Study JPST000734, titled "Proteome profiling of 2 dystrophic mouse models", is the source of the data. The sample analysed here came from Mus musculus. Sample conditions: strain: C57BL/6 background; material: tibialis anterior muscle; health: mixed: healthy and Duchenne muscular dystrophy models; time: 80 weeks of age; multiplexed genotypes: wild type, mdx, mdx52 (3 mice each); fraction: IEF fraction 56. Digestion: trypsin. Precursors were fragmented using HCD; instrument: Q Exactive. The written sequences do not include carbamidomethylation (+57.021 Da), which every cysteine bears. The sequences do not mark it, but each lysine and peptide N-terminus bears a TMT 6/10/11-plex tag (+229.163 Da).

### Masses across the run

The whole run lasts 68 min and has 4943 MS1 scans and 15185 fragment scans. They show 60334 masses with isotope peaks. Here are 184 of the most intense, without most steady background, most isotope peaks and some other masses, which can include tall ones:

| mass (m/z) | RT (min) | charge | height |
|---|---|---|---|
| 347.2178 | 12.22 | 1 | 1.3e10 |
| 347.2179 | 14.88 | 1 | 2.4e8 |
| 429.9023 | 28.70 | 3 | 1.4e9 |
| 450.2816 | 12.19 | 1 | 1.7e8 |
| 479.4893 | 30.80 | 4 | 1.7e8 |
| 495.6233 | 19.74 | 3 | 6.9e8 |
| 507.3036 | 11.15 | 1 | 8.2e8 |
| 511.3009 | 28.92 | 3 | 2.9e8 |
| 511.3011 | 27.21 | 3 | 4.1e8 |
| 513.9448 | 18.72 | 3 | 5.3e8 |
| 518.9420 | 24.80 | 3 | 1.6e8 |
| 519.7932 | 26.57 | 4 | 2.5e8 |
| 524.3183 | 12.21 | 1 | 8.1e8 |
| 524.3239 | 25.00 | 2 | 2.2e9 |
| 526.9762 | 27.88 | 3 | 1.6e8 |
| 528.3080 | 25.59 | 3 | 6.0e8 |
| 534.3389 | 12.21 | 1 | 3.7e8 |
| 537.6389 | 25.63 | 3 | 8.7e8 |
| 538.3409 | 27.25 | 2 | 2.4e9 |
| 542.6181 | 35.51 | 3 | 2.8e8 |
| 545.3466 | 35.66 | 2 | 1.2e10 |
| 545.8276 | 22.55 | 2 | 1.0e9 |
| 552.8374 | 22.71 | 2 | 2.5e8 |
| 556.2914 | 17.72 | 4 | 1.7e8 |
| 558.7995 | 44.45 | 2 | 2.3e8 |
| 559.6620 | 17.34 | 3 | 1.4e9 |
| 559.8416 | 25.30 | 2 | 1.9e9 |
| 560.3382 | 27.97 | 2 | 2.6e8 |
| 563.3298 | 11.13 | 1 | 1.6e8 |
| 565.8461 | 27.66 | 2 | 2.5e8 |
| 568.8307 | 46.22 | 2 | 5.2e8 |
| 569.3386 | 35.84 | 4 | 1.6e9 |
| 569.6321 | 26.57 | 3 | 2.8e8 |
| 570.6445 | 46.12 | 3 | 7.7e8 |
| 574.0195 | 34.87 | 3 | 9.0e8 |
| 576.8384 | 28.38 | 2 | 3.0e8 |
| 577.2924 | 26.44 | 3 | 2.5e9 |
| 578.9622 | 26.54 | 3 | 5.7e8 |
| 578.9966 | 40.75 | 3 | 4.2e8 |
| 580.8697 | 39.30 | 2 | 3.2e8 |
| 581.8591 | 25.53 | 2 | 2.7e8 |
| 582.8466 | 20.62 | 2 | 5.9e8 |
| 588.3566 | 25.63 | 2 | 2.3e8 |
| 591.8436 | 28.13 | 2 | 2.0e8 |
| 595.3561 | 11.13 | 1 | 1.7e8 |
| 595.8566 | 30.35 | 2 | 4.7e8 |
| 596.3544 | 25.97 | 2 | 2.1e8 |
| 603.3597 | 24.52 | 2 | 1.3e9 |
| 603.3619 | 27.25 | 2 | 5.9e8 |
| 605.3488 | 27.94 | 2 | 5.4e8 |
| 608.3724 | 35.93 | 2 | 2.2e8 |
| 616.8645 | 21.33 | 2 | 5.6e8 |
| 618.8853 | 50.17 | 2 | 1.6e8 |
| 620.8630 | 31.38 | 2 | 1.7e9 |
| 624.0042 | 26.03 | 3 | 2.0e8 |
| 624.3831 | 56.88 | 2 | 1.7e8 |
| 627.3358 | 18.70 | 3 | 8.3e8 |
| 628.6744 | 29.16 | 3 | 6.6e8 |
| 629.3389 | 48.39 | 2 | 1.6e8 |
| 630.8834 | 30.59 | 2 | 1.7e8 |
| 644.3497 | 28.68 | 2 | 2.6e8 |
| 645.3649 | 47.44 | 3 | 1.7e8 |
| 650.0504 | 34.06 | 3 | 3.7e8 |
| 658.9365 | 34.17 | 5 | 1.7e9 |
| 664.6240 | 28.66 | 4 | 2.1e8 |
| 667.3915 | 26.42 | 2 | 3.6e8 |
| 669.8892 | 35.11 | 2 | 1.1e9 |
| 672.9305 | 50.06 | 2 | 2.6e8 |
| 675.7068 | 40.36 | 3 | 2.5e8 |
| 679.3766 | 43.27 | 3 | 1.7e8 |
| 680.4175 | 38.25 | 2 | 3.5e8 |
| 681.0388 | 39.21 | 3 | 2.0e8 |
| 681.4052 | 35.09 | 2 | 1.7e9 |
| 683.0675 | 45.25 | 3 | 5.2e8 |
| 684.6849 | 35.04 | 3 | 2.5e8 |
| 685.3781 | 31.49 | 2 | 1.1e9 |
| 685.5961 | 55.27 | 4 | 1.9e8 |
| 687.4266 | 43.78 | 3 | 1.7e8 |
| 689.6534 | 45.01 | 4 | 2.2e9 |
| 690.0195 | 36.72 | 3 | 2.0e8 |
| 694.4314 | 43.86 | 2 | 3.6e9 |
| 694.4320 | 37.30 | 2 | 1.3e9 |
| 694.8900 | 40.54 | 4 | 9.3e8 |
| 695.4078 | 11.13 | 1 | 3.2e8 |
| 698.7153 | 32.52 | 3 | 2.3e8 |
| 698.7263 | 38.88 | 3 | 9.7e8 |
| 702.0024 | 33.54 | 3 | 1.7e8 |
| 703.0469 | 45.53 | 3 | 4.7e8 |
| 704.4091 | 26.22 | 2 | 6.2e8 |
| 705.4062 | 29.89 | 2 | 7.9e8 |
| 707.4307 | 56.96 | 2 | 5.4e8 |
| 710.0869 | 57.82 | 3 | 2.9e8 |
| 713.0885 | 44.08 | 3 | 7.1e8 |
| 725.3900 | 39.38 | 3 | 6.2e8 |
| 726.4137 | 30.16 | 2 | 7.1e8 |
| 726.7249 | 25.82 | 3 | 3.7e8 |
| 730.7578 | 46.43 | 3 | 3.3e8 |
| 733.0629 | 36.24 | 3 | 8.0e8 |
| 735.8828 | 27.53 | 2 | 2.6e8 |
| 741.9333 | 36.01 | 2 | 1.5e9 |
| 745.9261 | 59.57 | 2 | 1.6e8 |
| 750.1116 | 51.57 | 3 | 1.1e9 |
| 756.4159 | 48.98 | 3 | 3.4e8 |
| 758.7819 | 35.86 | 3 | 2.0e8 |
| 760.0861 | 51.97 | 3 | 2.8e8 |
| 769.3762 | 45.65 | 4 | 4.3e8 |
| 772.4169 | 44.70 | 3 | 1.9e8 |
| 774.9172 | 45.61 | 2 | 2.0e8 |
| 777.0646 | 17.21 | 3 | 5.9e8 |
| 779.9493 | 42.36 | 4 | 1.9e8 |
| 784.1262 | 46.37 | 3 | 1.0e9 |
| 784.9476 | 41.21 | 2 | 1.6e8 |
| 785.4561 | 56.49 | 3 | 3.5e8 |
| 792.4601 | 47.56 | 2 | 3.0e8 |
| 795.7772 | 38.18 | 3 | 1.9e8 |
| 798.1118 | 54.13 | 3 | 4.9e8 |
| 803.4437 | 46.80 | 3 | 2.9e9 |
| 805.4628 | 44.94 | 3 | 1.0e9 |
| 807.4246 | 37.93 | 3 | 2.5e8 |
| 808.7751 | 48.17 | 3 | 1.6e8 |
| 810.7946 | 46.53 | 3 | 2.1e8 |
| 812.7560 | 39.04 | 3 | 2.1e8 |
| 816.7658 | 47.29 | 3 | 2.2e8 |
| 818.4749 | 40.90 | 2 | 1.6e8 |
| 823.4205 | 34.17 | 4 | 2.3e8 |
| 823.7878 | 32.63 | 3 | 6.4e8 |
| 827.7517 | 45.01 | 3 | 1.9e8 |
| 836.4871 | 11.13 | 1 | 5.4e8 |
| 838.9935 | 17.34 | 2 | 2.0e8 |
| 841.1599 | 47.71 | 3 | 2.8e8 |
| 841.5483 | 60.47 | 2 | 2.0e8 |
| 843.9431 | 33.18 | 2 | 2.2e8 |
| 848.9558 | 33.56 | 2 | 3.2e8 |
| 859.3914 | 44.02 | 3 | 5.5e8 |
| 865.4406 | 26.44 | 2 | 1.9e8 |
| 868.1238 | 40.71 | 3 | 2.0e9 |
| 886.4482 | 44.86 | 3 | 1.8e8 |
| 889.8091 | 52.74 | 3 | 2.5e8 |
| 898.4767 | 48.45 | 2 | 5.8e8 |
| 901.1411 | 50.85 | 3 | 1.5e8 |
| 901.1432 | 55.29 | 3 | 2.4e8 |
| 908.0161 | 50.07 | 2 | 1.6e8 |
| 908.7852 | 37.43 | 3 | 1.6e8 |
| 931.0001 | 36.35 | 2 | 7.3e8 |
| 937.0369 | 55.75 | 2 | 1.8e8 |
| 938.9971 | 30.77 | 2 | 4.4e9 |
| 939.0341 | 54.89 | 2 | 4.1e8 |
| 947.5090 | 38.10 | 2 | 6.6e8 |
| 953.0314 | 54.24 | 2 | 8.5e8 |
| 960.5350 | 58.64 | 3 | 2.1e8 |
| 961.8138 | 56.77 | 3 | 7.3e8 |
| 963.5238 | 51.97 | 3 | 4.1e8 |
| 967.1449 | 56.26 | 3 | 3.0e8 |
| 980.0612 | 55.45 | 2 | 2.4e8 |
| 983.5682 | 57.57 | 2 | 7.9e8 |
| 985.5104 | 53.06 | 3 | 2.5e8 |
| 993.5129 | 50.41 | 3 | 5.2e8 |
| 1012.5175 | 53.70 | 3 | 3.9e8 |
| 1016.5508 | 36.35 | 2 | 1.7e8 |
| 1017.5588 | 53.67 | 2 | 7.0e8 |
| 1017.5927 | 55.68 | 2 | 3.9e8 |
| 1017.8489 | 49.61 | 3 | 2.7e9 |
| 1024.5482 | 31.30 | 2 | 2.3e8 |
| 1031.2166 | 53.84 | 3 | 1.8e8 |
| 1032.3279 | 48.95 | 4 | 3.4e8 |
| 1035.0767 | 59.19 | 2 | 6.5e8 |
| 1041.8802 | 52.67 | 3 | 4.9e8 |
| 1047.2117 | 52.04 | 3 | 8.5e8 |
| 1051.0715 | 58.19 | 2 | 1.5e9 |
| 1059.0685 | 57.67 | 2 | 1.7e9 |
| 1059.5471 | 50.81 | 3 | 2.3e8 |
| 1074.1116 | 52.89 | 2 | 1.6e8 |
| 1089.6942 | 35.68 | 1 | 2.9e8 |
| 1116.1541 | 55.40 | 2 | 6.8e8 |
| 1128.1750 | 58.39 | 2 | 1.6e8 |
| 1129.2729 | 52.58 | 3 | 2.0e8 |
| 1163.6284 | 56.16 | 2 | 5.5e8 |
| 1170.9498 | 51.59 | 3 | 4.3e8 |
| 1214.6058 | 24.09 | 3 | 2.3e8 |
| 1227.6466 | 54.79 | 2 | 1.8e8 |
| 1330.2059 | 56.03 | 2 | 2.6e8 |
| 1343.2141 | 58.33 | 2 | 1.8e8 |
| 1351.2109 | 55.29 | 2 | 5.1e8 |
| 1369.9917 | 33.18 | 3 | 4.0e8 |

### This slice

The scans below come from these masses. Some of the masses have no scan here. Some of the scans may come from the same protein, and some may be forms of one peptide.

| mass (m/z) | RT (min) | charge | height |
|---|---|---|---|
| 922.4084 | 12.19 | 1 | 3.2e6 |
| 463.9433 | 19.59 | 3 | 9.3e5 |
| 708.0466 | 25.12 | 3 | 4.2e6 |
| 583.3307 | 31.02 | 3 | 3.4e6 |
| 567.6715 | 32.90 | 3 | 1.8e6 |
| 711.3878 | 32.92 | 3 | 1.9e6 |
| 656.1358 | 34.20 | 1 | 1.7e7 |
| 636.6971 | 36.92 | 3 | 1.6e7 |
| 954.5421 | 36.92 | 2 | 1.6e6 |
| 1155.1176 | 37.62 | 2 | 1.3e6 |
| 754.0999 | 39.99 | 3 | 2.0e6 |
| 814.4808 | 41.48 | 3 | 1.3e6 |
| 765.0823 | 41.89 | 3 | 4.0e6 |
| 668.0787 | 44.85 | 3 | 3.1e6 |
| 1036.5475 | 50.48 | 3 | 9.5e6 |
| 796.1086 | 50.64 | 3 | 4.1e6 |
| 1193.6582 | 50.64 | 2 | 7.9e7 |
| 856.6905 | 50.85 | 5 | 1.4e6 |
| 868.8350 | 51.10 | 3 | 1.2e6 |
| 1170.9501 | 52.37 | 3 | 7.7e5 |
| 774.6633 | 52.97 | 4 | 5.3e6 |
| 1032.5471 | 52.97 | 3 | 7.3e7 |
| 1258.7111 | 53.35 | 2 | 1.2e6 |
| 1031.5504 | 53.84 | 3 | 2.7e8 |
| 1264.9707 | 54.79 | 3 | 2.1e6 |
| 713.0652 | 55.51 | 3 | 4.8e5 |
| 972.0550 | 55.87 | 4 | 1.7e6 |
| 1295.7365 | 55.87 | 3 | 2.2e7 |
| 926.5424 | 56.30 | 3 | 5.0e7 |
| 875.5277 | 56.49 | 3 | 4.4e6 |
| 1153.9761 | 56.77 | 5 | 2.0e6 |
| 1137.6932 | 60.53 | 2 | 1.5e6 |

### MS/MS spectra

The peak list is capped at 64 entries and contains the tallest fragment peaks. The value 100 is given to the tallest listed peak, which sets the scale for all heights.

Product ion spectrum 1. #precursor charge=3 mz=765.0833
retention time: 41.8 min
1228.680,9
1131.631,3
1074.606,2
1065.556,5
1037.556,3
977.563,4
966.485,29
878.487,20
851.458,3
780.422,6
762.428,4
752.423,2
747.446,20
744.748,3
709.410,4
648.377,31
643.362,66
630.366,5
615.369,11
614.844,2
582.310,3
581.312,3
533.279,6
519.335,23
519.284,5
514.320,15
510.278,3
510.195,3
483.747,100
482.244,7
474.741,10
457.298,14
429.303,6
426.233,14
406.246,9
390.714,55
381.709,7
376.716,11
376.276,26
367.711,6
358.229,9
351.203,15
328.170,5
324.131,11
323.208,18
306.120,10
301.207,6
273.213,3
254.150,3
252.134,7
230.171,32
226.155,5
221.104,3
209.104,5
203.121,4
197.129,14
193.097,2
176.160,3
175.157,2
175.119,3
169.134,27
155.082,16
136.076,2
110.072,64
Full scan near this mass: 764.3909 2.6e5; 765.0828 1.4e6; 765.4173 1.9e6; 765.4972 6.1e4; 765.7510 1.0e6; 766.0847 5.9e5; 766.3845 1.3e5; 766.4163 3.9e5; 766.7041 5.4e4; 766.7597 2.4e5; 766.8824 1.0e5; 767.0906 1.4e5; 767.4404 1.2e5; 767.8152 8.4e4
Peptide matches:
1. AGVGEHADVPGPVMVEE(me)K | fairly high, 90%
Protein: Titin (Ttn, A2ASS6)
Annotated peaks: Imm-H (110.072), internal-PG (155.082), internal-VP-CO (169.134), internal-VP (197.129), internal-HA (209.104), whole tag (230.171), internal-PGP (252.134), internal-VPG (254.150), a1+ (273.213), b1+ (301.207), internal-GEH-H2O (306.120), internal-GEH (324.131), internal-PVM (328.170), internal-VPGP (351.203), b2+ (358.229), y1+ (376.276), b6-H2O++ (381.709), b6++ (390.714), b7++ (426.233), a3+ (429.303), b3+ (457.298), b8-H2O++ (474.741), internal-PGPVM (482.244), b8++ (483.747), b4+ (514.320), y2+ (519.335), b9++ (533.279), internal-PGPVMV (581.312), y9++ (614.844), a5+ (615.369), y3-H2O+ (630.366), b5+ (643.362), y3+ (648.377), y4+ (747.446), a6+ (752.423), b6+ (780.422), b7+ (851.458), y5+ (878.487), b8+ (966.485), y6+ (977.563), a9+ (1037.556), b9+ (1065.556), y7+ (1074.606), y8+ (1131.631), y9+ (1228.680)

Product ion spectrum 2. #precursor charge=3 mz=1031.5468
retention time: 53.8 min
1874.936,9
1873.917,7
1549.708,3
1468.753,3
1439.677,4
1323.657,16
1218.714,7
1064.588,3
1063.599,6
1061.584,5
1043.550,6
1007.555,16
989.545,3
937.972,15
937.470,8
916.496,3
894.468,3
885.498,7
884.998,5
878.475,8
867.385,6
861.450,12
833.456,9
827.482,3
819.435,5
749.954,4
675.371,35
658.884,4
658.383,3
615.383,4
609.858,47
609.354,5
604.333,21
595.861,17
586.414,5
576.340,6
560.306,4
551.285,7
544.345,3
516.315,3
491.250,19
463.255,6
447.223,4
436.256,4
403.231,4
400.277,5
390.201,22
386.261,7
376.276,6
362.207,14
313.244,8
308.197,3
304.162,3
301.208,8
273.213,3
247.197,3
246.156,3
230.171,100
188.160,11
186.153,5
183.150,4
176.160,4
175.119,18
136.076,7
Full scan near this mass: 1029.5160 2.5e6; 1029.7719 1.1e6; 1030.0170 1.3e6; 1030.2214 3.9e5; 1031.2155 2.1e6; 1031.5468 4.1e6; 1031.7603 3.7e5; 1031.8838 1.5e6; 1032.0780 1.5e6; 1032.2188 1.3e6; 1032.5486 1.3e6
Peptide matches:
1. CTLAWKPPLQDGGSDITNYIVER as its M+1 isotope | fairly high, 85%
Protein: Titin (Ttn, A2ASS6)
Annotated peaks: Imm-Y (136.076), y1+ (175.119), whole tag (230.171), y2+ (304.162), internal-PPL (308.197), a1+ (362.207), b1+ (390.201), y3+ (403.231), internal-PPLQ (436.256), a2+ (463.255), b2+ (491.250), y4+ (516.315), internal-WK (544.345), internal-PPLQD (551.285), a3+ (576.340), b3+ (604.333), b6++ (609.858), internal-AWK (615.383), b7++ (658.383), b7++ M+1 (658.884), b4+ (675.371), b10++ (827.482), a5+ (833.456), b5+ (861.450), b11++ (884.998), b11++ M+1 (885.498), y7+ (894.468), y17++ (937.470), y17++ M+1 (937.972), y8-H2O+ (989.545), y8+ (1007.555), b6+ (1218.714), y12+ (1323.657), y14-NH3+ (1549.708), y17+ (1873.917), y17+ M+1 (1874.936)

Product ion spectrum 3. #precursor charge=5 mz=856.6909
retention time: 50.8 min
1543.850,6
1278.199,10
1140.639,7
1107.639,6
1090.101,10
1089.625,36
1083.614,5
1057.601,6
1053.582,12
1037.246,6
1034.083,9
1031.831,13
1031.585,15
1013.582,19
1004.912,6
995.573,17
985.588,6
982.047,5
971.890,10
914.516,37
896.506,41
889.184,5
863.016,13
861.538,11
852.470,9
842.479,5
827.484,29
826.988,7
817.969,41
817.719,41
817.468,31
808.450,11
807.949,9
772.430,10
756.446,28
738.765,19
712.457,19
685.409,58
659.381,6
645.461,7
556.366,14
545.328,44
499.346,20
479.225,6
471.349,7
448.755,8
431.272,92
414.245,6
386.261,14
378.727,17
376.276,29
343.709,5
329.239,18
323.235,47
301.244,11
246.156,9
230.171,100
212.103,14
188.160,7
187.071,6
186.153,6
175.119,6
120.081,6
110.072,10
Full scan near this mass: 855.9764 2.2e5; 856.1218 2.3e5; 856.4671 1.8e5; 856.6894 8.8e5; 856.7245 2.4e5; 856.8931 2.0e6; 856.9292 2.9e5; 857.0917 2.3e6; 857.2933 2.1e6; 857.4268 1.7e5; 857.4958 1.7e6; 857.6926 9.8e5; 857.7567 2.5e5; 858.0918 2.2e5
Peptide matches:
1. VGLGEAASVPGTVKPEDKLEAPELDLDSELRK | high, 99%
Protein: Titin (Ttn, A2ASS6)
Annotated peaks: internal-GE (187.071), whole tag (230.171), a1+ (301.244), y3++ (323.235), b1+ (329.239), y1+ (376.276), b2+ (386.261), y5++ (431.272), a3+ (471.349), b3+ (499.346), y7++ (545.328), b4+ (556.366), y3+ (645.461), y9++ (659.381), b5+ (685.409), internal-PGTVK (712.457), y15+++ (738.765), b6+ (756.446), y11++ (772.430), y12++ (807.949), y12++ M+1 (808.450), b7+ (827.484), y18+++ (852.470), y5+ (861.538), b14++ (863.016), b20+++ (889.184), b8-H2O+ (896.506), b8+ (914.516), a9+ (985.588), b9-H2O+ (995.573), b9+ (1013.582), y15++ (1107.639), y18++ (1278.199), y11+ (1543.850)

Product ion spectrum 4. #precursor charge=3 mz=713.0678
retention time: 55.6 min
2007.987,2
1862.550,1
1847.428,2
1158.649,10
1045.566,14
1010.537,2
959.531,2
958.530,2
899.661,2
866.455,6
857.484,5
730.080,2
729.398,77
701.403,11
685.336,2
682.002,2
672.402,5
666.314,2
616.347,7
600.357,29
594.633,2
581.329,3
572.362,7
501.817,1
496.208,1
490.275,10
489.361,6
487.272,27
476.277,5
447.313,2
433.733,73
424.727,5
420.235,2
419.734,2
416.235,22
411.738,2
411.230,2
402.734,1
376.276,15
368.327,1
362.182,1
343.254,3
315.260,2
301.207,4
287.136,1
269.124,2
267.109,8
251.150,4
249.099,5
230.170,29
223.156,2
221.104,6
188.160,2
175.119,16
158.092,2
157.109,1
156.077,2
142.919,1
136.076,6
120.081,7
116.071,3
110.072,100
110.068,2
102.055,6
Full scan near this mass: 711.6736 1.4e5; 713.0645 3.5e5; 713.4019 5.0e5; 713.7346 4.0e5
Peptide matches:
1. ADALEHLLSTGQGVVLER | high, 99%
Protein: NADH dehydrogenase [ubiquinone] 1 alpha subcomplex subunit 10, mitochondrial (Ndufa10, Q99LC3)
Annotated peaks: Imm-E (102.055), Imm-H (110.072), y1-H2O+ (157.109), y1-NH3+ (158.092), y1+ (175.119), internal-HL-CO (223.156), whole tag (230.170), internal-EH-H2O (249.099), internal-HL (251.150), internal-EH (267.109), y2-NH3+ (287.136), b1+ (301.207), b2+ (416.235), b6-H2O++ (424.727), b6++ (433.733), b3+ (487.272), b7++ (490.275), a4+ (572.362), b9-H2O++ (581.329), b4+ (600.357), y6+ (672.402), a5+ (701.403), b5+ (729.398), y8+ (857.484), b6+ (866.455), y9+ (958.530), y9+ M+1 (959.531), y10+ (1045.566), y11+ (1158.649)

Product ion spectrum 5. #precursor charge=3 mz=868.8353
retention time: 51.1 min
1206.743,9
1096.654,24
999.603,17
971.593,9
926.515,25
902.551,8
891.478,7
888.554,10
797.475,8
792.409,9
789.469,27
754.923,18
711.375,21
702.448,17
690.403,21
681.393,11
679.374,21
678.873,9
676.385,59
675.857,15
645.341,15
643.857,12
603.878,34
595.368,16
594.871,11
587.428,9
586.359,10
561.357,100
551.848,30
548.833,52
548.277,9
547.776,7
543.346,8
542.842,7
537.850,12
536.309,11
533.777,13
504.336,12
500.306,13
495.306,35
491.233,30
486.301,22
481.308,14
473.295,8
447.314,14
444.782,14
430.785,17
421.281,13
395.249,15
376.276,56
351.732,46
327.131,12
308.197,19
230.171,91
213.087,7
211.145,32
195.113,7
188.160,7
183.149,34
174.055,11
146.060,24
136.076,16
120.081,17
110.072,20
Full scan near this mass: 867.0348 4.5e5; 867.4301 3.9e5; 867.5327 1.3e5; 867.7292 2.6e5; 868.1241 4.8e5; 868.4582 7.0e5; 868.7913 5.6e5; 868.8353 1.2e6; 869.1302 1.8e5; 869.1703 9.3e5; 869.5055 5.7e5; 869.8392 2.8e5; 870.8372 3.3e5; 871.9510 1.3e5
Peptide matches:
1. KDSVTLSW(kyn)EPPLIDGGAK | fairly high, 90%
Protein: Titin (Ttn, A2ASS6)
Annotated peaks: internal-PL-CO (183.149), internal-PP (195.113), internal-PL (211.145), whole tag (230.171), internal-PPL (308.197), b2++ (351.732), y1+ (376.276), b3++ (395.249), internal-PPLI (421.281), b4++ (444.782), y2+ (447.314), b5-H2O++ (486.301), b5++ (495.306), y8++ (500.306), y3+ (504.336), internal-PPLID (536.309), b6-H2O++ (542.842), y4-H2O+ (543.346), y9++ (548.833), b6++ (551.848), y4+ (561.357), b7-H2O++ (586.359), b1+ (587.428), b7++ (595.368), y5+ (676.385), b8-H2O++ (681.393), b8++ (690.403), b9++ (754.923), y6+ (789.469), b4+ (888.554), y7+ (902.551), b5-H2O+ (971.593), y8+ (999.603), y9+ (1096.654)

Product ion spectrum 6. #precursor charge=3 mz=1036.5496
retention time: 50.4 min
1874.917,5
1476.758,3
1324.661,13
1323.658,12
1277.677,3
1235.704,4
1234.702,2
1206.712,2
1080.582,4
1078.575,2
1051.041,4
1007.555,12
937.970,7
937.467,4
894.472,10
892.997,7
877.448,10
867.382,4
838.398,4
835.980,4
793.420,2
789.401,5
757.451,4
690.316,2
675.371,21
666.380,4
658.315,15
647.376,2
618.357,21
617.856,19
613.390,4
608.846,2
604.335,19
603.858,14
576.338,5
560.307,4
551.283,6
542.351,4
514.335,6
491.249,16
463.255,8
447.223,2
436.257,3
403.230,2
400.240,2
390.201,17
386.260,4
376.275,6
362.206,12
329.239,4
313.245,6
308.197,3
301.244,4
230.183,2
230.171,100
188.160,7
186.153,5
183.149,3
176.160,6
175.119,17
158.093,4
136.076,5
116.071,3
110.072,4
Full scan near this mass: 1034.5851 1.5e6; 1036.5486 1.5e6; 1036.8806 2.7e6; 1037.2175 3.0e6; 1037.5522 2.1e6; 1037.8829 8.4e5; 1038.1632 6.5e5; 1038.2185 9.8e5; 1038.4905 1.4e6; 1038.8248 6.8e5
Peptide matches:
1. CTLAW(ox)KPPLQDGGSDITNYIVER | fairly high, 90%
Protein: Titin (Ttn, A2ASS6)
Annotated peaks: Imm-Y (136.076), y1-NH3+ (158.093), y1+ (175.119), whole tag (230.171), internal-PPL (308.197), a1+ (362.206), b1+ (390.201), y3+ (403.230), internal-PPLQ (436.257), a2+ (463.255), b2+ (491.249), internal-PPLQD (551.283), a3+ (576.338), b3+ (604.335), b6-H2O++ (608.846), b6++ (617.856), b6++ M+1 (618.357), a4+ (647.376), b7++ (666.380), b4+ (675.371), y6+ (793.420), b5+ (877.448), b11++ (892.997), y7+ (894.472), y17++ (937.467), y17++ M+1 (937.970), y8+ (1007.555), b15++ (1051.041), a6+ (1206.712), b6+ (1234.702), y12+ (1323.658), y12+ M+1 (1324.661)

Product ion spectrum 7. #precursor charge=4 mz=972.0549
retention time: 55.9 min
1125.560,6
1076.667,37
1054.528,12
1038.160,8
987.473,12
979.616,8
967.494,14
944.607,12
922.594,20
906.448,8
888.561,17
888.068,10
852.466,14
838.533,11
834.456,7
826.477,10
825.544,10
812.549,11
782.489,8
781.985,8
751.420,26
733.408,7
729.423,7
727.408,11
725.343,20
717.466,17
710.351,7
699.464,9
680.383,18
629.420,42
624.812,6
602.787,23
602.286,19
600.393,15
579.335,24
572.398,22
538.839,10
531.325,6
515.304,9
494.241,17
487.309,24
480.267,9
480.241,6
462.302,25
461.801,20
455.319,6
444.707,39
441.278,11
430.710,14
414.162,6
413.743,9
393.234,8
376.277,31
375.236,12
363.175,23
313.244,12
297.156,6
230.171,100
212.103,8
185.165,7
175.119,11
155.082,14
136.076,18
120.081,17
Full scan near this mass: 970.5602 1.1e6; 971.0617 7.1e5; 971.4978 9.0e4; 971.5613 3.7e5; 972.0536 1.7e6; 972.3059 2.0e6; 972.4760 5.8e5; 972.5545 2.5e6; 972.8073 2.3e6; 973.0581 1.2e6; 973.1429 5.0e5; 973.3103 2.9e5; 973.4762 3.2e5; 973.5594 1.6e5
Peptide matches:
1. YSVTATN(deam)SAGTATENLSVIVLEKPGPPVGPVK | high, 99%
Protein: Titin (Ttn, A2ASS6)
Annotated peaks: Imm-Y (136.076), internal-PG (155.082), whole tag (230.171), y1+ (376.277), b1+ (393.234), internal-KP (455.319), y7++ (461.801), b2+ (480.267), internal-EK (487.309), y9++ (538.839), y3+ (572.398), b3+ (579.335), internal-LEK (600.393), y4+ (629.420), b4+ (680.383), internal-VLEK (699.464), y10++ (717.466), b5-H2O+ (733.408), b5+ (751.420), y11++ (781.985), y11++ M+1 (782.489), y6+ (825.544), b6-H2O+ (834.456), y12++ (838.533), b6+ (852.466), y13++ (888.068), y7+ (922.594), y14++ (944.607), b7+ (967.494), y8+ (979.616), b8+ (1054.528), y9+ (1076.667), b9+ (1125.560)

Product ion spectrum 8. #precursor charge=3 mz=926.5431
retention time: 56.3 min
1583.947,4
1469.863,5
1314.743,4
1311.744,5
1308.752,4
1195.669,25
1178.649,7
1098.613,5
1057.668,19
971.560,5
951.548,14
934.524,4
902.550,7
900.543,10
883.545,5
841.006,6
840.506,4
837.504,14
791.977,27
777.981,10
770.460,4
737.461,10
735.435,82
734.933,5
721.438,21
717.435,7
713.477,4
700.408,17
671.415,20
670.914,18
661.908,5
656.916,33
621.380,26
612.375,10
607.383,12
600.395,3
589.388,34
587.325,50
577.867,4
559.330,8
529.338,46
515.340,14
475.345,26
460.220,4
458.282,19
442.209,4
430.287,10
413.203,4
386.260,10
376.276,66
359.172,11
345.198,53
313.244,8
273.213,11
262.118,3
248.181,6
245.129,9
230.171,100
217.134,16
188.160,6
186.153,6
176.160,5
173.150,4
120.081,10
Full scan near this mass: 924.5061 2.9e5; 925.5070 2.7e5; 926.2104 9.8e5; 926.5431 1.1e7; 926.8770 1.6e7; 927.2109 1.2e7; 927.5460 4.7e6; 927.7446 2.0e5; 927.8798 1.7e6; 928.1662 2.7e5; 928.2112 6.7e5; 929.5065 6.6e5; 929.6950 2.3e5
Peptide matches:
1. DIEIKPSVELPFNTFNVK | high, 99%
Protein: Titin (Ttn, A2ASS6)
Annotated peaks: Imm-F (120.081), internal-PF-CO (217.134), whole tag (230.171), internal-PF (245.129), internal-FN (262.118), b1+ (345.198), internal-PFN (359.172), y1+ (376.276), internal-PSVE (413.203), a2+ (430.287), b2+ (458.282), internal-PFNT (460.220), y2+ (475.345), b5++ (529.338), a3+ (559.330), b6++ (577.867), b3+ (587.325), y3+ (589.388), internal-EIK (600.395), b7-H2O++ (612.375), b7++ (621.380), b8-H2O++ (661.908), b8++ (670.914), b8++ M+1 (671.415), b4+ (700.408), internal-IEIK (713.477), b9++ (735.435), b10++ (791.977), y5+ (837.504), b11++ (840.506), b11++ M+1 (841.006), y6-NH3+ (934.524), y6+ (951.548), b5+ (1057.668), y7+ (1098.613), y8-NH3+ (1178.649), y8+ (1195.669), y9+ (1308.752), b9+ (1469.863)

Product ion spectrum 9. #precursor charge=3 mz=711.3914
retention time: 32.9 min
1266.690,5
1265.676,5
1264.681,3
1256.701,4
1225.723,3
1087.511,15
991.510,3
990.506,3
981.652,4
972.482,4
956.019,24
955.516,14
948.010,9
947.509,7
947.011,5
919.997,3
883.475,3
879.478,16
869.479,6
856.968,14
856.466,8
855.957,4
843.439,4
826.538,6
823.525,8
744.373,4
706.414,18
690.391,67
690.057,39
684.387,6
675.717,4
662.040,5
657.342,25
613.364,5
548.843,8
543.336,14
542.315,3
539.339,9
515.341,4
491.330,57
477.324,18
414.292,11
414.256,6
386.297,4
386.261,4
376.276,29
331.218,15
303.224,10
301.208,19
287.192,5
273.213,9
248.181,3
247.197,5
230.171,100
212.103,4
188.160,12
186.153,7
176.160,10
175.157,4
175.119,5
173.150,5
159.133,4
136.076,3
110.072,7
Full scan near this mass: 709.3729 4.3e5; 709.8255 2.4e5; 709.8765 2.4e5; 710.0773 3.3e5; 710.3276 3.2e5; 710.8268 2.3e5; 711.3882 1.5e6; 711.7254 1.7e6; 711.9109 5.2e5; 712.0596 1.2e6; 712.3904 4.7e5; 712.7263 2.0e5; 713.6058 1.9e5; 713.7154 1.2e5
Peptide matches:
1. TM(ox)QDSVEDFKTK | high, 99%
Annotated peaks: whole tag (230.171), a1+ (303.224), b1+ (331.218), y1+ (376.276), b2-CH4SO+ (414.256), y2+ (477.324), y4++ (491.330), b3-CH4SO+ (542.315), y5++ (548.843), y6++ (613.364), b4-CH4SO+ (657.342), prec-CH4SO+++ (690.057), prec-CH4SO+++ M+1 (690.391), y8++ (706.414), b5-CH4SO+ (744.373), b6-CH4SO+ (843.439), b7-CH4SO+ (972.482), y4+ (981.652), b8-CH4SO+ (1087.511), y6+ (1225.723)

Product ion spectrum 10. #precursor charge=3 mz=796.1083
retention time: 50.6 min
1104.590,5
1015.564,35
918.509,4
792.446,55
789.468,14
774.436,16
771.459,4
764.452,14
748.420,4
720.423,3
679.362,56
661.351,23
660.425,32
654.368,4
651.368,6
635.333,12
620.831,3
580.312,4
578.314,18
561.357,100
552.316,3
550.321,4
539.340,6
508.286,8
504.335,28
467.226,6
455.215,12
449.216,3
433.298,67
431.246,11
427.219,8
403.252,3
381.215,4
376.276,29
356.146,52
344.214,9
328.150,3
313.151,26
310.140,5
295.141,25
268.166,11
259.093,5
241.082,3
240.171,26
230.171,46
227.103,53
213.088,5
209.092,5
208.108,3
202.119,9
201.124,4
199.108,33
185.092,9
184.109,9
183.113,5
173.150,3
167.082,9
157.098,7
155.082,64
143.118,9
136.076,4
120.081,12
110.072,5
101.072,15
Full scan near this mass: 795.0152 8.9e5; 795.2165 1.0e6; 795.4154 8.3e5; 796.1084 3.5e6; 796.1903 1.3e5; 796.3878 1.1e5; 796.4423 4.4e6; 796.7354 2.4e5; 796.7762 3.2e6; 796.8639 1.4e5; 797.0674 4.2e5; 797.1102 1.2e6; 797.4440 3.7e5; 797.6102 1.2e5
Peptide matches:
1. NSFTIPSQPGIPEEVGAGK | high, 99%
Protein: Titin (Ttn, A2ASS6)
Annotated peaks: Imm-Q (101.072), Imm-F (120.081), internal-PG (155.082), internal-VG (157.098), internal-PS-H2O (167.082), internal-PS (185.092), internal-PE-CO (199.108), internal-PE-H2O (209.092), internal-PE (227.103), whole tag (230.171), internal-EE-H2O (241.082), internal-EE (259.093), internal-PGI (268.166), internal-PSQ-H2O (295.141), internal-PSQ (313.151), b1+ (344.214), internal-PEE (356.146), y1+ (376.276), a2+ (403.252), b2+ (431.246), y2+ (433.298), internal-PEEV (455.215), internal-PSQPG (467.226), y3+ (504.335), y8++ (508.286), a3+ (550.321), y4+ (561.357), b3+ (578.314), internal-PSQPGI (580.312), a4+ (651.368), y5+ (660.425), b4-H2O+ (661.351), b4+ (679.362), a5+ (764.452), y6-H2O+ (771.459), b5-H2O+ (774.436), y6+ (789.468), b5+ (792.446), y7+ (918.509), y8+ (1015.564), b8+ (1104.590)

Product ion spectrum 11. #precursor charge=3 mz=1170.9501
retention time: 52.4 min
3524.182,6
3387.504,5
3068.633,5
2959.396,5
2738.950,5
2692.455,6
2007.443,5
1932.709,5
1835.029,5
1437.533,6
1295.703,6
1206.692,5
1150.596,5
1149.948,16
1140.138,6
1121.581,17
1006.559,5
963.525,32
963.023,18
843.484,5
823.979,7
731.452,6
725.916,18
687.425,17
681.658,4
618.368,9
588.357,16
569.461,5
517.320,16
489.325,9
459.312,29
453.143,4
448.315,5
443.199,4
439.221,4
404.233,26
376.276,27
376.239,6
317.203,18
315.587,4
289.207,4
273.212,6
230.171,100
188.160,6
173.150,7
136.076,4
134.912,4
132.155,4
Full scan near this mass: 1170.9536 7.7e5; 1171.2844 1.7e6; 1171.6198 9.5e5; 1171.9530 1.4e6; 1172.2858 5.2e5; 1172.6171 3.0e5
Peptide matches:
1. SSITLGW(diox)SKPVYDGGSDVTGYVVEM(ox)K | low, 40%
Protein: Titin (Ttn, A2ASS6), if the peptide is right
Annotated peaks: Imm-Y (136.076), whole tag (230.171), a1+ (289.207), b1+ (317.203), a2+ (376.239), y1+ (376.276), b2+ (404.233), y2-CH4SO+ (459.312), a3+ (489.325), b3+ (517.320), y3-CH4SO+ (588.357), b4+ (618.368), y4-CH4SO+ (687.425), b9++ (725.916), b5+ (731.452), b11++ (823.979), b13++ (963.023), b13++ M+1 (963.525), y9-CH4SO+ (1206.692)

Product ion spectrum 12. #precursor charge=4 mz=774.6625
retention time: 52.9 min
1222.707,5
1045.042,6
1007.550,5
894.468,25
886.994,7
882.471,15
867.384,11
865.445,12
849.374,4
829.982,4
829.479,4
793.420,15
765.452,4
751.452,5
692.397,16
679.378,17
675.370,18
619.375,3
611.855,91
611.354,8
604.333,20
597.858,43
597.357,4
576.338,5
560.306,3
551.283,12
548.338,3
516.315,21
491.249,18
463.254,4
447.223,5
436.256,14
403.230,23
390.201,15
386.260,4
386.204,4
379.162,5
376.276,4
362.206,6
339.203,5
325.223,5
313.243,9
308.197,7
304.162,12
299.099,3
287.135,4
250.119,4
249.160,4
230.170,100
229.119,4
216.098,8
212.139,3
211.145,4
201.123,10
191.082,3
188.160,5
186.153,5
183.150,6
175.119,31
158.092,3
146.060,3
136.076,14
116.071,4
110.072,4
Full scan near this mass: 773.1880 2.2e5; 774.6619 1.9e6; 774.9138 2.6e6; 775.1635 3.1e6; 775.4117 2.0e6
Against scan 6, this peptide measures about 12.01 Da lighter. Shared peaks include scan 6's b2+, b3+, b4+, y1+, y3+, y6+, y7+ and y8+. Shifted by that mass, divided by the ion's charge: scan 6's b5+ to 865.445, b6+ to 1222.707, b6++ to 611.855, b11++ to 886.994, b15++ to 1045.042.
Peptide matches:
1. CTLAW(kyn)KPPLQDGGSDITNYIVER | fairly high, 90%
Protein: Titin (Ttn, A2ASS6)
Annotated peaks: Imm-Y (136.076), y1-NH3+ (158.092), y1+ (175.119), internal-PL-CO (183.150), internal-DI-CO (201.123), internal-PL (211.145), internal-TN (216.098), internal-DI (229.119), whole tag (230.170), y2-NH3+ (287.135), y2+ (304.162), internal-PPL (308.197), internal-PLQ (339.203), a1+ (362.206), internal-TNY (379.162), y3-NH3+ (386.204), b1+ (390.201), y3+ (403.230), internal-PPLQ (436.256), a2+ (463.254), b2+ (491.249), y4+ (516.315), internal-W(kyn)K (548.338), internal-PPLQD (551.283), a3+ (576.338), b3+ (604.333), b6++ (611.855), internal-AW(kyn)K (619.375), b4+ (675.370), y5+ (679.378), b9++ (765.452), y6+ (793.420), b10++ (829.479), b10++ M+1 (829.982), b5+ (865.445), b11++ (886.994), y7+ (894.468), y8+ (1007.550), b15++ (1045.042), b6+ (1222.707)

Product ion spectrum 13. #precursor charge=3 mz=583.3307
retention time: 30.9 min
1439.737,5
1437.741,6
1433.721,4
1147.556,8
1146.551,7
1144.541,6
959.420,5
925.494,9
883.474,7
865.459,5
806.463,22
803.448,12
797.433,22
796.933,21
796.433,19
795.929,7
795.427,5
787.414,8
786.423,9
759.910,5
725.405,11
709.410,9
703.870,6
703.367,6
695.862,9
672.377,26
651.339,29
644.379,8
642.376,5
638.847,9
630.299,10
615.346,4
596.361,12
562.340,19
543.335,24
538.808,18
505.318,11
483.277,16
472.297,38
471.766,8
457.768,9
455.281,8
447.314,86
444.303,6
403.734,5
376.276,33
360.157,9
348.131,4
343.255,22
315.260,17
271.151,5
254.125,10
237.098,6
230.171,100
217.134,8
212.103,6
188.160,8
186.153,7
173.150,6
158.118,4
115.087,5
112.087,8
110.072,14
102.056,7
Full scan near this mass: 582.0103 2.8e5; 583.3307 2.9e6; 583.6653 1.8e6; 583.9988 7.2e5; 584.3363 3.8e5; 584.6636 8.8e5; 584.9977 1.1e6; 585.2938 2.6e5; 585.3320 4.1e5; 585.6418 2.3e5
Peptide matches:
1. IEAQ(deam)NRPFDAK | fairly high, 95%
Protein: Myosin-2 (Myh2, G3UW82)
Annotated peaks: Imm-E (102.056), Imm-R-NH3 (112.087), whole tag (230.171), internal-NR (271.151), a1+ (315.260), b1+ (343.255), internal-PFD (360.157), y1+ (376.276), y5++ (403.734), a2+ (444.303), y2+ (447.314), b6++ (471.766), b2+ (472.297), y7++ (538.808), b3+ (543.335), y3+ (562.340), y9++ (638.847), a4+ (644.379), b9++ (651.339), b4+ (672.377), y10++ (703.367), y10++ M+1 (703.870), y4+ (709.410), b5+ (786.423), y5+ (806.463), b6-NH3+ (925.494)

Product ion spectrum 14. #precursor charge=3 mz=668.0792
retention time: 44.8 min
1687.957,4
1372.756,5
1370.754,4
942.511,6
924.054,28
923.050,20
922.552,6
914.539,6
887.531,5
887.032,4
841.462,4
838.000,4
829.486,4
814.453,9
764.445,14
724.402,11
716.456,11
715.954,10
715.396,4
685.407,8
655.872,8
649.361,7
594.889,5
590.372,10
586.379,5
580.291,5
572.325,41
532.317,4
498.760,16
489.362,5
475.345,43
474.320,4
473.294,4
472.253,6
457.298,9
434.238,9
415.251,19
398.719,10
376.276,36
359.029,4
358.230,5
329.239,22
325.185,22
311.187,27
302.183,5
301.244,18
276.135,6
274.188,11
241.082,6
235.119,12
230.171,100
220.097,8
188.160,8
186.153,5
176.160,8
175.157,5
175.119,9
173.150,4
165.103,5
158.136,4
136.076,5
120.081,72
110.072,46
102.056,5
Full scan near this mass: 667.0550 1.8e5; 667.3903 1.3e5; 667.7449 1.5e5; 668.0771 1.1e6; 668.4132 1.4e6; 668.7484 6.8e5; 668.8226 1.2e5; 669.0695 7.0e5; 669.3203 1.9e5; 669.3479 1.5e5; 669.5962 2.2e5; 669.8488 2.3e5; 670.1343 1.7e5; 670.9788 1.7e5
Peptide matches:
1. VQDIEQLKDVK | high, 99%
Protein: Sister chromatid cohesion protein PDS5 homolog B (Pds5b, Q4VA53)
Annotated peaks: Imm-E (102.056), whole tag (230.171), a1+ (301.244), b1+ (329.239), y1+ (376.276), b2+ (457.298), y4++ (474.320), y2+ (475.345), b3+ (572.325), y6-NH3++ (586.379), y3+ (590.372), y6++ (594.889), b4+ (685.407), y8++ (715.954), y8++ M+1 (716.456), b9++ (764.445), b5+ (814.453), b6+ (942.511)

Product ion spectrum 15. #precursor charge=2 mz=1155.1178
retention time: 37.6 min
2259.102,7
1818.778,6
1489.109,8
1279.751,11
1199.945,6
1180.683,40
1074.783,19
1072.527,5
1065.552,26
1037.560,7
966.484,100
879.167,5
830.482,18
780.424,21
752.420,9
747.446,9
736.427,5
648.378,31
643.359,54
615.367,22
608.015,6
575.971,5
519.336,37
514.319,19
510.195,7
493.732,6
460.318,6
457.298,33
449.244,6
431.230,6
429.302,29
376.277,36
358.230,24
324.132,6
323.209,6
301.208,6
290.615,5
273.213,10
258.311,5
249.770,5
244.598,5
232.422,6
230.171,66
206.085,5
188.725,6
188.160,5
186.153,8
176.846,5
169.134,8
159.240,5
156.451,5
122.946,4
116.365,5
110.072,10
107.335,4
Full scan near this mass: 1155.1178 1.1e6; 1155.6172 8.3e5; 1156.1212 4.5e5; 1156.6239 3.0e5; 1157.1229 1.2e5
Relative to scan 1, the neutral mass is about 15.99 Da heavier. Shared peaks include that scan's b5+, b6+, b8+, b9+, y1+, y2+, y3+ and y4+.
Peptide matches:
1. AGVGEHADVP(ox)GPVMVEE(me)K | low, 50%
2. AGVGEHADVPGPVM(ox)VEE(me)K | very low, 35%
The doubt is over which residue is modified.
Protein: Titin (Ttn, A2ASS6)
Annotated peaks, assuming the first: Imm-H (110.072), whole tag (230.171), a1+ (273.213), b1+ (301.208), internal-GEH (324.132), b2+ (358.230), y1+ (376.277), a3+ (429.302), b3+ (457.298), b4+ (514.319), y2+ (519.336), a5+ (615.367), b5+ (643.359), y3+ (648.378), y4+ (747.446), b6+ (780.424), b8+ (966.484), a9+ (1037.560), b9+ (1065.552)

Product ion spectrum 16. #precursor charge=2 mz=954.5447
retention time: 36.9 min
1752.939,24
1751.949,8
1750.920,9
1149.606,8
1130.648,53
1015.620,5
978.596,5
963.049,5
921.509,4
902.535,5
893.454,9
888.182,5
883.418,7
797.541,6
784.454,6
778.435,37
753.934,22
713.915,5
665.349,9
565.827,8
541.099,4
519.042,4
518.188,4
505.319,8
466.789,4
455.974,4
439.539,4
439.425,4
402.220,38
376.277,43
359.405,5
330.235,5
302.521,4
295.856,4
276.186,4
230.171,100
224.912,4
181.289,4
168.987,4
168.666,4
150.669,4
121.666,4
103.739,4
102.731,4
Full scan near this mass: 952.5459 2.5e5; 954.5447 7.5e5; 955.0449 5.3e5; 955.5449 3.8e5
Peptide matches:
1. GDKE(me)LDLCEK | fairly high, 90%
Protein: Titin (Ttn, A2ASS6)
Annotated peaks: whole tag (230.171), y1+ (376.277), b2+ (402.220), y2+ (505.319), b6++ (565.827), y3+ (665.349), y8++ (753.934), y4+ (778.435), y5+ (893.454), b4+ (902.535), b5+ (1015.620), b6+ (1130.648), y7+ (1149.606)

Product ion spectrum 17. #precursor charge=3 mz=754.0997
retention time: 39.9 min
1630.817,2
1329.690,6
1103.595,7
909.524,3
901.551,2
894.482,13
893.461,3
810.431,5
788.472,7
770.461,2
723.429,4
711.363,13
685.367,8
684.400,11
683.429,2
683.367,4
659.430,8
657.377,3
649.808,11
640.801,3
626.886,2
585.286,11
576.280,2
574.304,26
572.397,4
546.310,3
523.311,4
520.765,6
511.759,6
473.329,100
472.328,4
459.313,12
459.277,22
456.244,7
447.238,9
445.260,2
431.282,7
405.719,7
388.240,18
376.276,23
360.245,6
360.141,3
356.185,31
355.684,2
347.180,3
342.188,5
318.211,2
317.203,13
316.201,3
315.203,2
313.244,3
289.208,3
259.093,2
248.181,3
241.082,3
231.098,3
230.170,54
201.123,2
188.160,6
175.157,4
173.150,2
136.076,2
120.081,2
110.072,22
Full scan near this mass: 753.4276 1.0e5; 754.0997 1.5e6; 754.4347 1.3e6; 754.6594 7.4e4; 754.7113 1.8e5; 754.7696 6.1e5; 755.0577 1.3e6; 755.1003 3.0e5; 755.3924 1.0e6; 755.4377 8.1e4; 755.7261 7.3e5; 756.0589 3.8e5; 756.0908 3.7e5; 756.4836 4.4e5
Peptide matches:
1. SAAPEPLKDSAFDPK | high, 99%
Protein: Myosin light chain 4 (Myl4, P09541)
Annotated peaks: Imm-F (120.081), whole tag (230.170), a1+ (289.208), b1+ (317.203), a2+ (360.245), y1+ (376.276), b2+ (388.240), a3+ (431.282), b3+ (459.277), y2+ (473.329), b8++ (626.886), a5+ (657.377), internal-PLKD (683.429), b9++ (684.400), b5+ (685.367), internal-PLKDS (770.461), b13++ (894.482), internal-PEPLKD (909.524)

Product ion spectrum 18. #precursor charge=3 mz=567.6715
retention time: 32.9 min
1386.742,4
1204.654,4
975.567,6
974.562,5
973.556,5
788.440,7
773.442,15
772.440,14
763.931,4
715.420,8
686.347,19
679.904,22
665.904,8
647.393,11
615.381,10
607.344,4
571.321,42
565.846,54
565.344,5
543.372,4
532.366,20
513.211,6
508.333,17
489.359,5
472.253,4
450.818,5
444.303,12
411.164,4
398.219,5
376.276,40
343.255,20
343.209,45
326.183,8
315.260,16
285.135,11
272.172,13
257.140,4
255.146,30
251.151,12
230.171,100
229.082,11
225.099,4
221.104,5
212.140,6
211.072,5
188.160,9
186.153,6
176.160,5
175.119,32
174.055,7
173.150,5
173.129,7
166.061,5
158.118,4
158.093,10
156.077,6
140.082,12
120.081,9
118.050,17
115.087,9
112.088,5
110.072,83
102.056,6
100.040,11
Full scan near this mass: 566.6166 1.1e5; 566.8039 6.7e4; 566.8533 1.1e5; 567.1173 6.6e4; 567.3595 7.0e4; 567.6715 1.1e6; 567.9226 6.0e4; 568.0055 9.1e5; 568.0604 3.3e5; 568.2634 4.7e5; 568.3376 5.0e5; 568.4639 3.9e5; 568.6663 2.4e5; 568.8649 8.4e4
Peptide matches:
1. ITVKDDVEAPR | high, 99%
Protein: Titin (Ttn, A2ASS6)
Annotated peaks: Imm-E (102.056), Imm-R-NH3 (112.088), y1-NH3+ (158.093), y1+ (175.119), whole tag (230.171), y2-NH3+ (255.146), y2+ (272.172), a1+ (315.260), y3-NH3+ (326.183), y3+ (343.209), b1+ (343.255), b2+ (444.303), b4++ (450.818), y4+ (472.253), b5++ (508.333), b3+ (543.372), b6++ (565.846), y5+ (571.321), b7++ (615.381), b8++ (679.904), y6+ (686.347), b9++ (715.420)

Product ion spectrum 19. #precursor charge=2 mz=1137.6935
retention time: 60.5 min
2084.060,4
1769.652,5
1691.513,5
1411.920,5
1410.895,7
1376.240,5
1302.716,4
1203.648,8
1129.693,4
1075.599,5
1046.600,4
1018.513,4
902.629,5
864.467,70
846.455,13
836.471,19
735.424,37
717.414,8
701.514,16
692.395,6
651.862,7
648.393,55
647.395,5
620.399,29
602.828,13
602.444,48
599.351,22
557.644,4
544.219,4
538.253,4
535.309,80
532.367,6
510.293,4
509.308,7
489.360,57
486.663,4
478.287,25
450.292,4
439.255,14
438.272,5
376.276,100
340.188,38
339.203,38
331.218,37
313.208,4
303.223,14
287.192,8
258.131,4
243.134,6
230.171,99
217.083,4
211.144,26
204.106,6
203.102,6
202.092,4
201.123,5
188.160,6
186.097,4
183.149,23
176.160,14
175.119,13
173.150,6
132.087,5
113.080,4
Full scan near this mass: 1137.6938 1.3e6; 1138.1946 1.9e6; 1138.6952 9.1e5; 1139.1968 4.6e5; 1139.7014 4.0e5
Peptide matches:
1. TFGISEPLEVASIVIIK | high, 99%
Protein: Titin (Ttn, A2ASS6)
Annotated peaks: internal-PL-CO (183.149), internal-IS (201.123), internal-PL (211.144), internal-SE (217.083), whole tag (230.171), internal-LE (243.134), a1+ (303.223), b1+ (331.218), internal-EPL (340.188), y1+ (376.276), internal-PLEV (439.255), a2+ (450.292), b2+ (478.287), y2+ (489.360), internal-PLEVA (510.293), b3+ (535.309), y3+ (602.444), a4+ (620.399), b4+ (648.393), y4+ (701.514), b5-H2O+ (717.414), b5+ (735.424), a6+ (836.471), b6-H2O+ (846.455), b6+ (864.467), b9+ (1203.648), b10+ (1302.716)

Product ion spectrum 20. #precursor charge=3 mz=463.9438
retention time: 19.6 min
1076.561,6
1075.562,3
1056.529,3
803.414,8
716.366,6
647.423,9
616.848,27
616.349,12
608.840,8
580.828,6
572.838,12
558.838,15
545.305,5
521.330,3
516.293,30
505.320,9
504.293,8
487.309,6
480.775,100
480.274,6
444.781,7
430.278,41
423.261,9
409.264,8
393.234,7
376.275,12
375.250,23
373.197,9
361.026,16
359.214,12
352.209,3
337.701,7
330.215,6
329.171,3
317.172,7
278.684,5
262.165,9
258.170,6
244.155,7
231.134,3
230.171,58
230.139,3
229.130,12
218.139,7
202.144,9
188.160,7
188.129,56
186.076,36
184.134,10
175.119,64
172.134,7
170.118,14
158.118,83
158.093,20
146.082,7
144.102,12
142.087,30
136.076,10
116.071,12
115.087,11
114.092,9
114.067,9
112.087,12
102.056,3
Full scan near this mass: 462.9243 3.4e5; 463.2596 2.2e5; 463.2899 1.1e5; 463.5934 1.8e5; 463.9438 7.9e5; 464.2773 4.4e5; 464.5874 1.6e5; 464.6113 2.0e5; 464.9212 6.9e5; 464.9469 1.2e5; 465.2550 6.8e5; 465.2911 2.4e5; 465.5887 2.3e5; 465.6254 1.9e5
Peptide matches:
1. EKEDALAR | high, 98%
Protein: DnaJ homolog subfamily C member 1 (Dnajc1, Q61712)
Annotated peaks: Imm-E (102.056), Imm-R-NH3 (112.087), y1-NH3+ (158.093), y1+ (175.119), y2-NH3+ (229.130), whole tag (230.171), b1+ (359.214), b3++ (423.261), y4+ (430.278), b4++ (480.775), b5++ (516.293), y5+ (545.305), b6++ (572.838)

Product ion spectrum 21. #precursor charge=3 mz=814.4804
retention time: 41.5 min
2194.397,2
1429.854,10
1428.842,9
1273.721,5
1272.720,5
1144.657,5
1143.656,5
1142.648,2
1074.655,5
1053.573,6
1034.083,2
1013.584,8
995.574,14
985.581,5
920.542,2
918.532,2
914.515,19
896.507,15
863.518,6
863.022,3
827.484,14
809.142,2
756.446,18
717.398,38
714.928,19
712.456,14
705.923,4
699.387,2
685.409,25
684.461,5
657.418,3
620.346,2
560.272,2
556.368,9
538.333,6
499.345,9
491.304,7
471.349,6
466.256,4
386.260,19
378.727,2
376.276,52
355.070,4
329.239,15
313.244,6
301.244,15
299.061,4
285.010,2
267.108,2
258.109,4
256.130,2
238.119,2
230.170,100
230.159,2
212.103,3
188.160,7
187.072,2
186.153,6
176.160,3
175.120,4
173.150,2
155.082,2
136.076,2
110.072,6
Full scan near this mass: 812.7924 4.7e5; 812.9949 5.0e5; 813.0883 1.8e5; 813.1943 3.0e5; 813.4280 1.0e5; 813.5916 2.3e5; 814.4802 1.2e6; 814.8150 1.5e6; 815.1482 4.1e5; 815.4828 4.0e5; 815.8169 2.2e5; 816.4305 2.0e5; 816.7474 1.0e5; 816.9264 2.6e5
Compared with scan 3, this peptide measures about 1838.00 Da lighter. Shared peaks include that scan's b4+, b5+, b6+, b7+, b8+, b9+, b14++ and y1+.
Peptide matches:
1. VGLGEAASVPGTVKPEDK | high, 99%
Protein: Titin (Ttn, A2ASS6)
Annotated peaks: internal-PG (155.082), internal-GE (187.072), whole tag (230.170), internal-PGT-H2O (238.119), internal-PGT (256.130), internal-GEA (258.109), a1+ (301.244), b1+ (329.239), y1+ (376.276), b2+ (386.260), a3+ (471.349), y2+ (491.304), b3+ (499.345), b4+ (556.368), y3+ (620.346), a5+ (657.418), b5+ (685.409), y4-H2O+ (699.387), y9-H2O++ (705.923), internal-PGTVK (712.456), y9++ (714.928), y4+ (717.398), b6+ (756.446), b7+ (827.484), b14++ (863.022), b8-H2O+ (896.507), b8+ (914.515), b9-H2O+ (995.574), b9+ (1013.584), y5+ (1074.655), y9+ (1428.842), y9+ M+1 (1429.854)

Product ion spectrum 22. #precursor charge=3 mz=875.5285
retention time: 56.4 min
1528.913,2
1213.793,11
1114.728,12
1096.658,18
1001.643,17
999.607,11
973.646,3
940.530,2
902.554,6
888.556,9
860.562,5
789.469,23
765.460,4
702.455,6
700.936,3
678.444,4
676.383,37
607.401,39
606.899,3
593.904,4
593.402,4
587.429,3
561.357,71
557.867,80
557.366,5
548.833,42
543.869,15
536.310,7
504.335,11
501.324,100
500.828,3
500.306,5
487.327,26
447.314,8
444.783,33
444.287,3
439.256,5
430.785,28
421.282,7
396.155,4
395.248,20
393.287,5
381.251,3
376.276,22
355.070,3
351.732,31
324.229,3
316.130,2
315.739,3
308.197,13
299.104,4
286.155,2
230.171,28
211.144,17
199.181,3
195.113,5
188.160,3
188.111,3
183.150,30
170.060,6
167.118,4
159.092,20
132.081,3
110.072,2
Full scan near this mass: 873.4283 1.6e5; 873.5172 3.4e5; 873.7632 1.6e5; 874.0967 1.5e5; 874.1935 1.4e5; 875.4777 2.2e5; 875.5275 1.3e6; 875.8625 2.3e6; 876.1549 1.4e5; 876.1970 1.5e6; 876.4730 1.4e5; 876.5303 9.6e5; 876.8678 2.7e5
Peptide matches:
1. KDSVLLVWEPPIIDGGAK | high, 99%
Protein: Titin (Ttn, A2ASS6)
Annotated peaks: Imm-W (159.092), internal-PP-CO (167.118), internal-PI-CO (183.150), internal-PP (195.113), internal-PI (211.144), whole tag (230.171), internal-VW (286.155), internal-PPI (308.197), internal-WE (316.130), internal-PII (324.229), b2++ (351.732), y1+ (376.276), b3++ (395.248), internal-PPII (421.282), internal-PIID (439.256), b4++ (444.783), y2+ (447.314), y8++ (500.306), b5++ (501.324), y3+ (504.335), internal-PPIID (536.310), y9++ (548.833), b6++ (557.867), y4+ (561.357), b1+ (587.429), b7++ (607.401), y5+ (676.383), b2+ (702.455), y6+ (789.469), a4+ (860.562), b4+ (888.556), y7+ (902.554), a5+ (973.646), y8+ (999.607), b5+ (1001.643), y9+ (1096.658), b6+ (1114.728), b7+ (1213.793), b9+ (1528.913)

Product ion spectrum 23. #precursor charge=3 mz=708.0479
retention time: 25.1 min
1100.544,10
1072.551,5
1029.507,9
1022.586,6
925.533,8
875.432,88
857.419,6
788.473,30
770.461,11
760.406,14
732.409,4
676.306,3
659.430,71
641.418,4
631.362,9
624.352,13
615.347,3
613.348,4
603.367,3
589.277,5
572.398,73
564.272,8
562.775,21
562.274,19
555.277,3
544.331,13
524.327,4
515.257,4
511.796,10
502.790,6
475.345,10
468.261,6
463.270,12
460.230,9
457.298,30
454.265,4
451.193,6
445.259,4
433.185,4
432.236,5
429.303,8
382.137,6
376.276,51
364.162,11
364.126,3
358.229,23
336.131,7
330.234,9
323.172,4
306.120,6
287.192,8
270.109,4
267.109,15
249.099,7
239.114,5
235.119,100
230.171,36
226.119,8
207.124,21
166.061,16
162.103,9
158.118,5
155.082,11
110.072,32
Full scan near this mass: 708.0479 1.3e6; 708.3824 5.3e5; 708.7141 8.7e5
Peptide matches:
1. GAVSSEDPGAPHESPVK | high, 99%
Protein: Transforming, acidic coiled-coil containing protein 2 (Tacc2, E9Q8T1)
Annotated peaks: Imm-H (110.072), internal-PG (155.082), internal-PH-CO (207.124), internal-PGA (226.119), whole tag (230.171), internal-PH (235.119), internal-HE-CO (239.114), internal-HE-H2O (249.099), internal-HE (267.109), internal-DPG (270.109), b1+ (287.192), internal-PGAP (323.172), a2+ (330.234), b2+ (358.229), internal-PHE (364.162), y1+ (376.276), a3+ (429.303), internal-PHES (451.193), y6-H2O++ (454.265), b3+ (457.298), internal-PGAPH (460.230), y6++ (463.270), y2+ (475.345), y7-H2O++ (502.790), y7++ (511.796), b4+ (544.331), y3+ (572.398), internal-PGAPHE (589.277), a5+ (603.367), b5-H2O+ (613.348), y10-H2O++ (615.347), y10++ (624.352), b5+ (631.362), y4-H2O+ (641.418), y4+ (659.430), a6+ (732.409), b6+ (760.406), y5-H2O+ (770.461), y5+ (788.473), b7-H2O+ (857.419), b7+ (875.432), y6+ (925.533), y7+ (1022.586), b9+ (1029.507), a10+ (1072.551), b10+ (1100.544)

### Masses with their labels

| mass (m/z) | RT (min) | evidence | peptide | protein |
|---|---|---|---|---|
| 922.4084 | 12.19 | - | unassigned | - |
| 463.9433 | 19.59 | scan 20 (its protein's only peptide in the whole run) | EKEDALAR | Dnajc1 (rests on one peptide) |
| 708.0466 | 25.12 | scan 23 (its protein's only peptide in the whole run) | GAVSSEDPGAPHESPVK | Tacc2 (rests on one peptide) |
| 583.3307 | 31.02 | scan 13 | IEAQ(deam)NRPFDAK | Myh2 |
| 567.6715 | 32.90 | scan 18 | ITVKDDVEAPR | Ttn |
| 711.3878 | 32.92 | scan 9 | TM(ox)QDSVEDFKTK | - |
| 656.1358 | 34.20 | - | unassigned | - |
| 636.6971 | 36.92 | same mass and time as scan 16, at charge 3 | GDKE(me)LDLCEK | Ttn |
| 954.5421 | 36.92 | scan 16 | GDKE(me)LDLCEK | Ttn |
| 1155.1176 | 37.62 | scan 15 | AGVGEHADVP(ox)GPVMVEE(me)K (site uncertain) | Ttn |
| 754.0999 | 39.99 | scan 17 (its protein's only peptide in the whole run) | SAAPEPLKDSAFDPK | Myl4 (rests on one peptide) |
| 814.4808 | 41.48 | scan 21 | VGLGEAASVPGTVKPEDK | Ttn |
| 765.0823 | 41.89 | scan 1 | AGVGEHADVPGPVMVEE(me)K | Ttn |
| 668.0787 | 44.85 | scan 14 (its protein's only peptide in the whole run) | VQDIEQLKDVK | Pds5b (rests on one peptide) |
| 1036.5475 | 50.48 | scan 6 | CTLAW(ox)KPPLQDGGSDITNYIVER | Ttn |
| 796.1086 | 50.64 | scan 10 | NSFTIPSQPGIPEEVGAGK | Ttn |
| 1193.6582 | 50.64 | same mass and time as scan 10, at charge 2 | NSFTIPSQPGIPEEVGAGK | Ttn |
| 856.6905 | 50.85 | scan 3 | VGLGEAASVPGTVKPEDKLEAPELDLDSELRK | Ttn |
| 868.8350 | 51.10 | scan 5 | KDSVTLSW(kyn)EPPLIDGGAK | Ttn |
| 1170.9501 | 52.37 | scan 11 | SSITLGW(diox)SKPVYDGGSDVTGYVVEM(ox)K (only a guess) | Ttn, if the peptide is right |
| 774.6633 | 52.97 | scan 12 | CTLAW(kyn)KPPLQDGGSDITNYIVER | Ttn |
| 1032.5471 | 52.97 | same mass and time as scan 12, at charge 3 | CTLAW(kyn)KPPLQDGGSDITNYIVER | Ttn |
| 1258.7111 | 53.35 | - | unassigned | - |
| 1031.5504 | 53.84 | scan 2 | CTLAWKPPLQDGGSDITNYIVER as its M+1 isotope | Ttn |
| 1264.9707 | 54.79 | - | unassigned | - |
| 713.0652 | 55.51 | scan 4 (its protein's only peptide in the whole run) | ADALEHLLSTGQGVVLER | Ndufa10 (rests on one peptide) |
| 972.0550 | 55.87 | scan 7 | YSVTATN(deam)SAGTATENLSVIVLEKPGPPVGPVK | Ttn |
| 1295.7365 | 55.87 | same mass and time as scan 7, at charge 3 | YSVTATN(deam)SAGTATENLSVIVLEKPGPPVGPVK | Ttn |
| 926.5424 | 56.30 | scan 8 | DIEIKPSVELPFNTFNVK | Ttn |
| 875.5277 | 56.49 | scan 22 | KDSVLLVWEPPIIDGGAK | Ttn |
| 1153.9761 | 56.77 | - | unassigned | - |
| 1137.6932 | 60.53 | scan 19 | TFGISEPLEVASIVIIK | Ttn |

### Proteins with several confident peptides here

- Scans 1, 2, 3, 5, 6, 7, 8, 10, 12, 15, 16, 18, 19, 21 and 22: 12 peptides of Titin (Ttn, A2ASS6). These scans cover residues 24443-24465, 24708-24725, 25790-25821, 25918-25935, 26171-26202, 27001-27018, 27179-27196, 27567-27577, 30873-30882, 31024-31042 and 32592-32608 of its 35213 residues. Scan 11 may belong here too.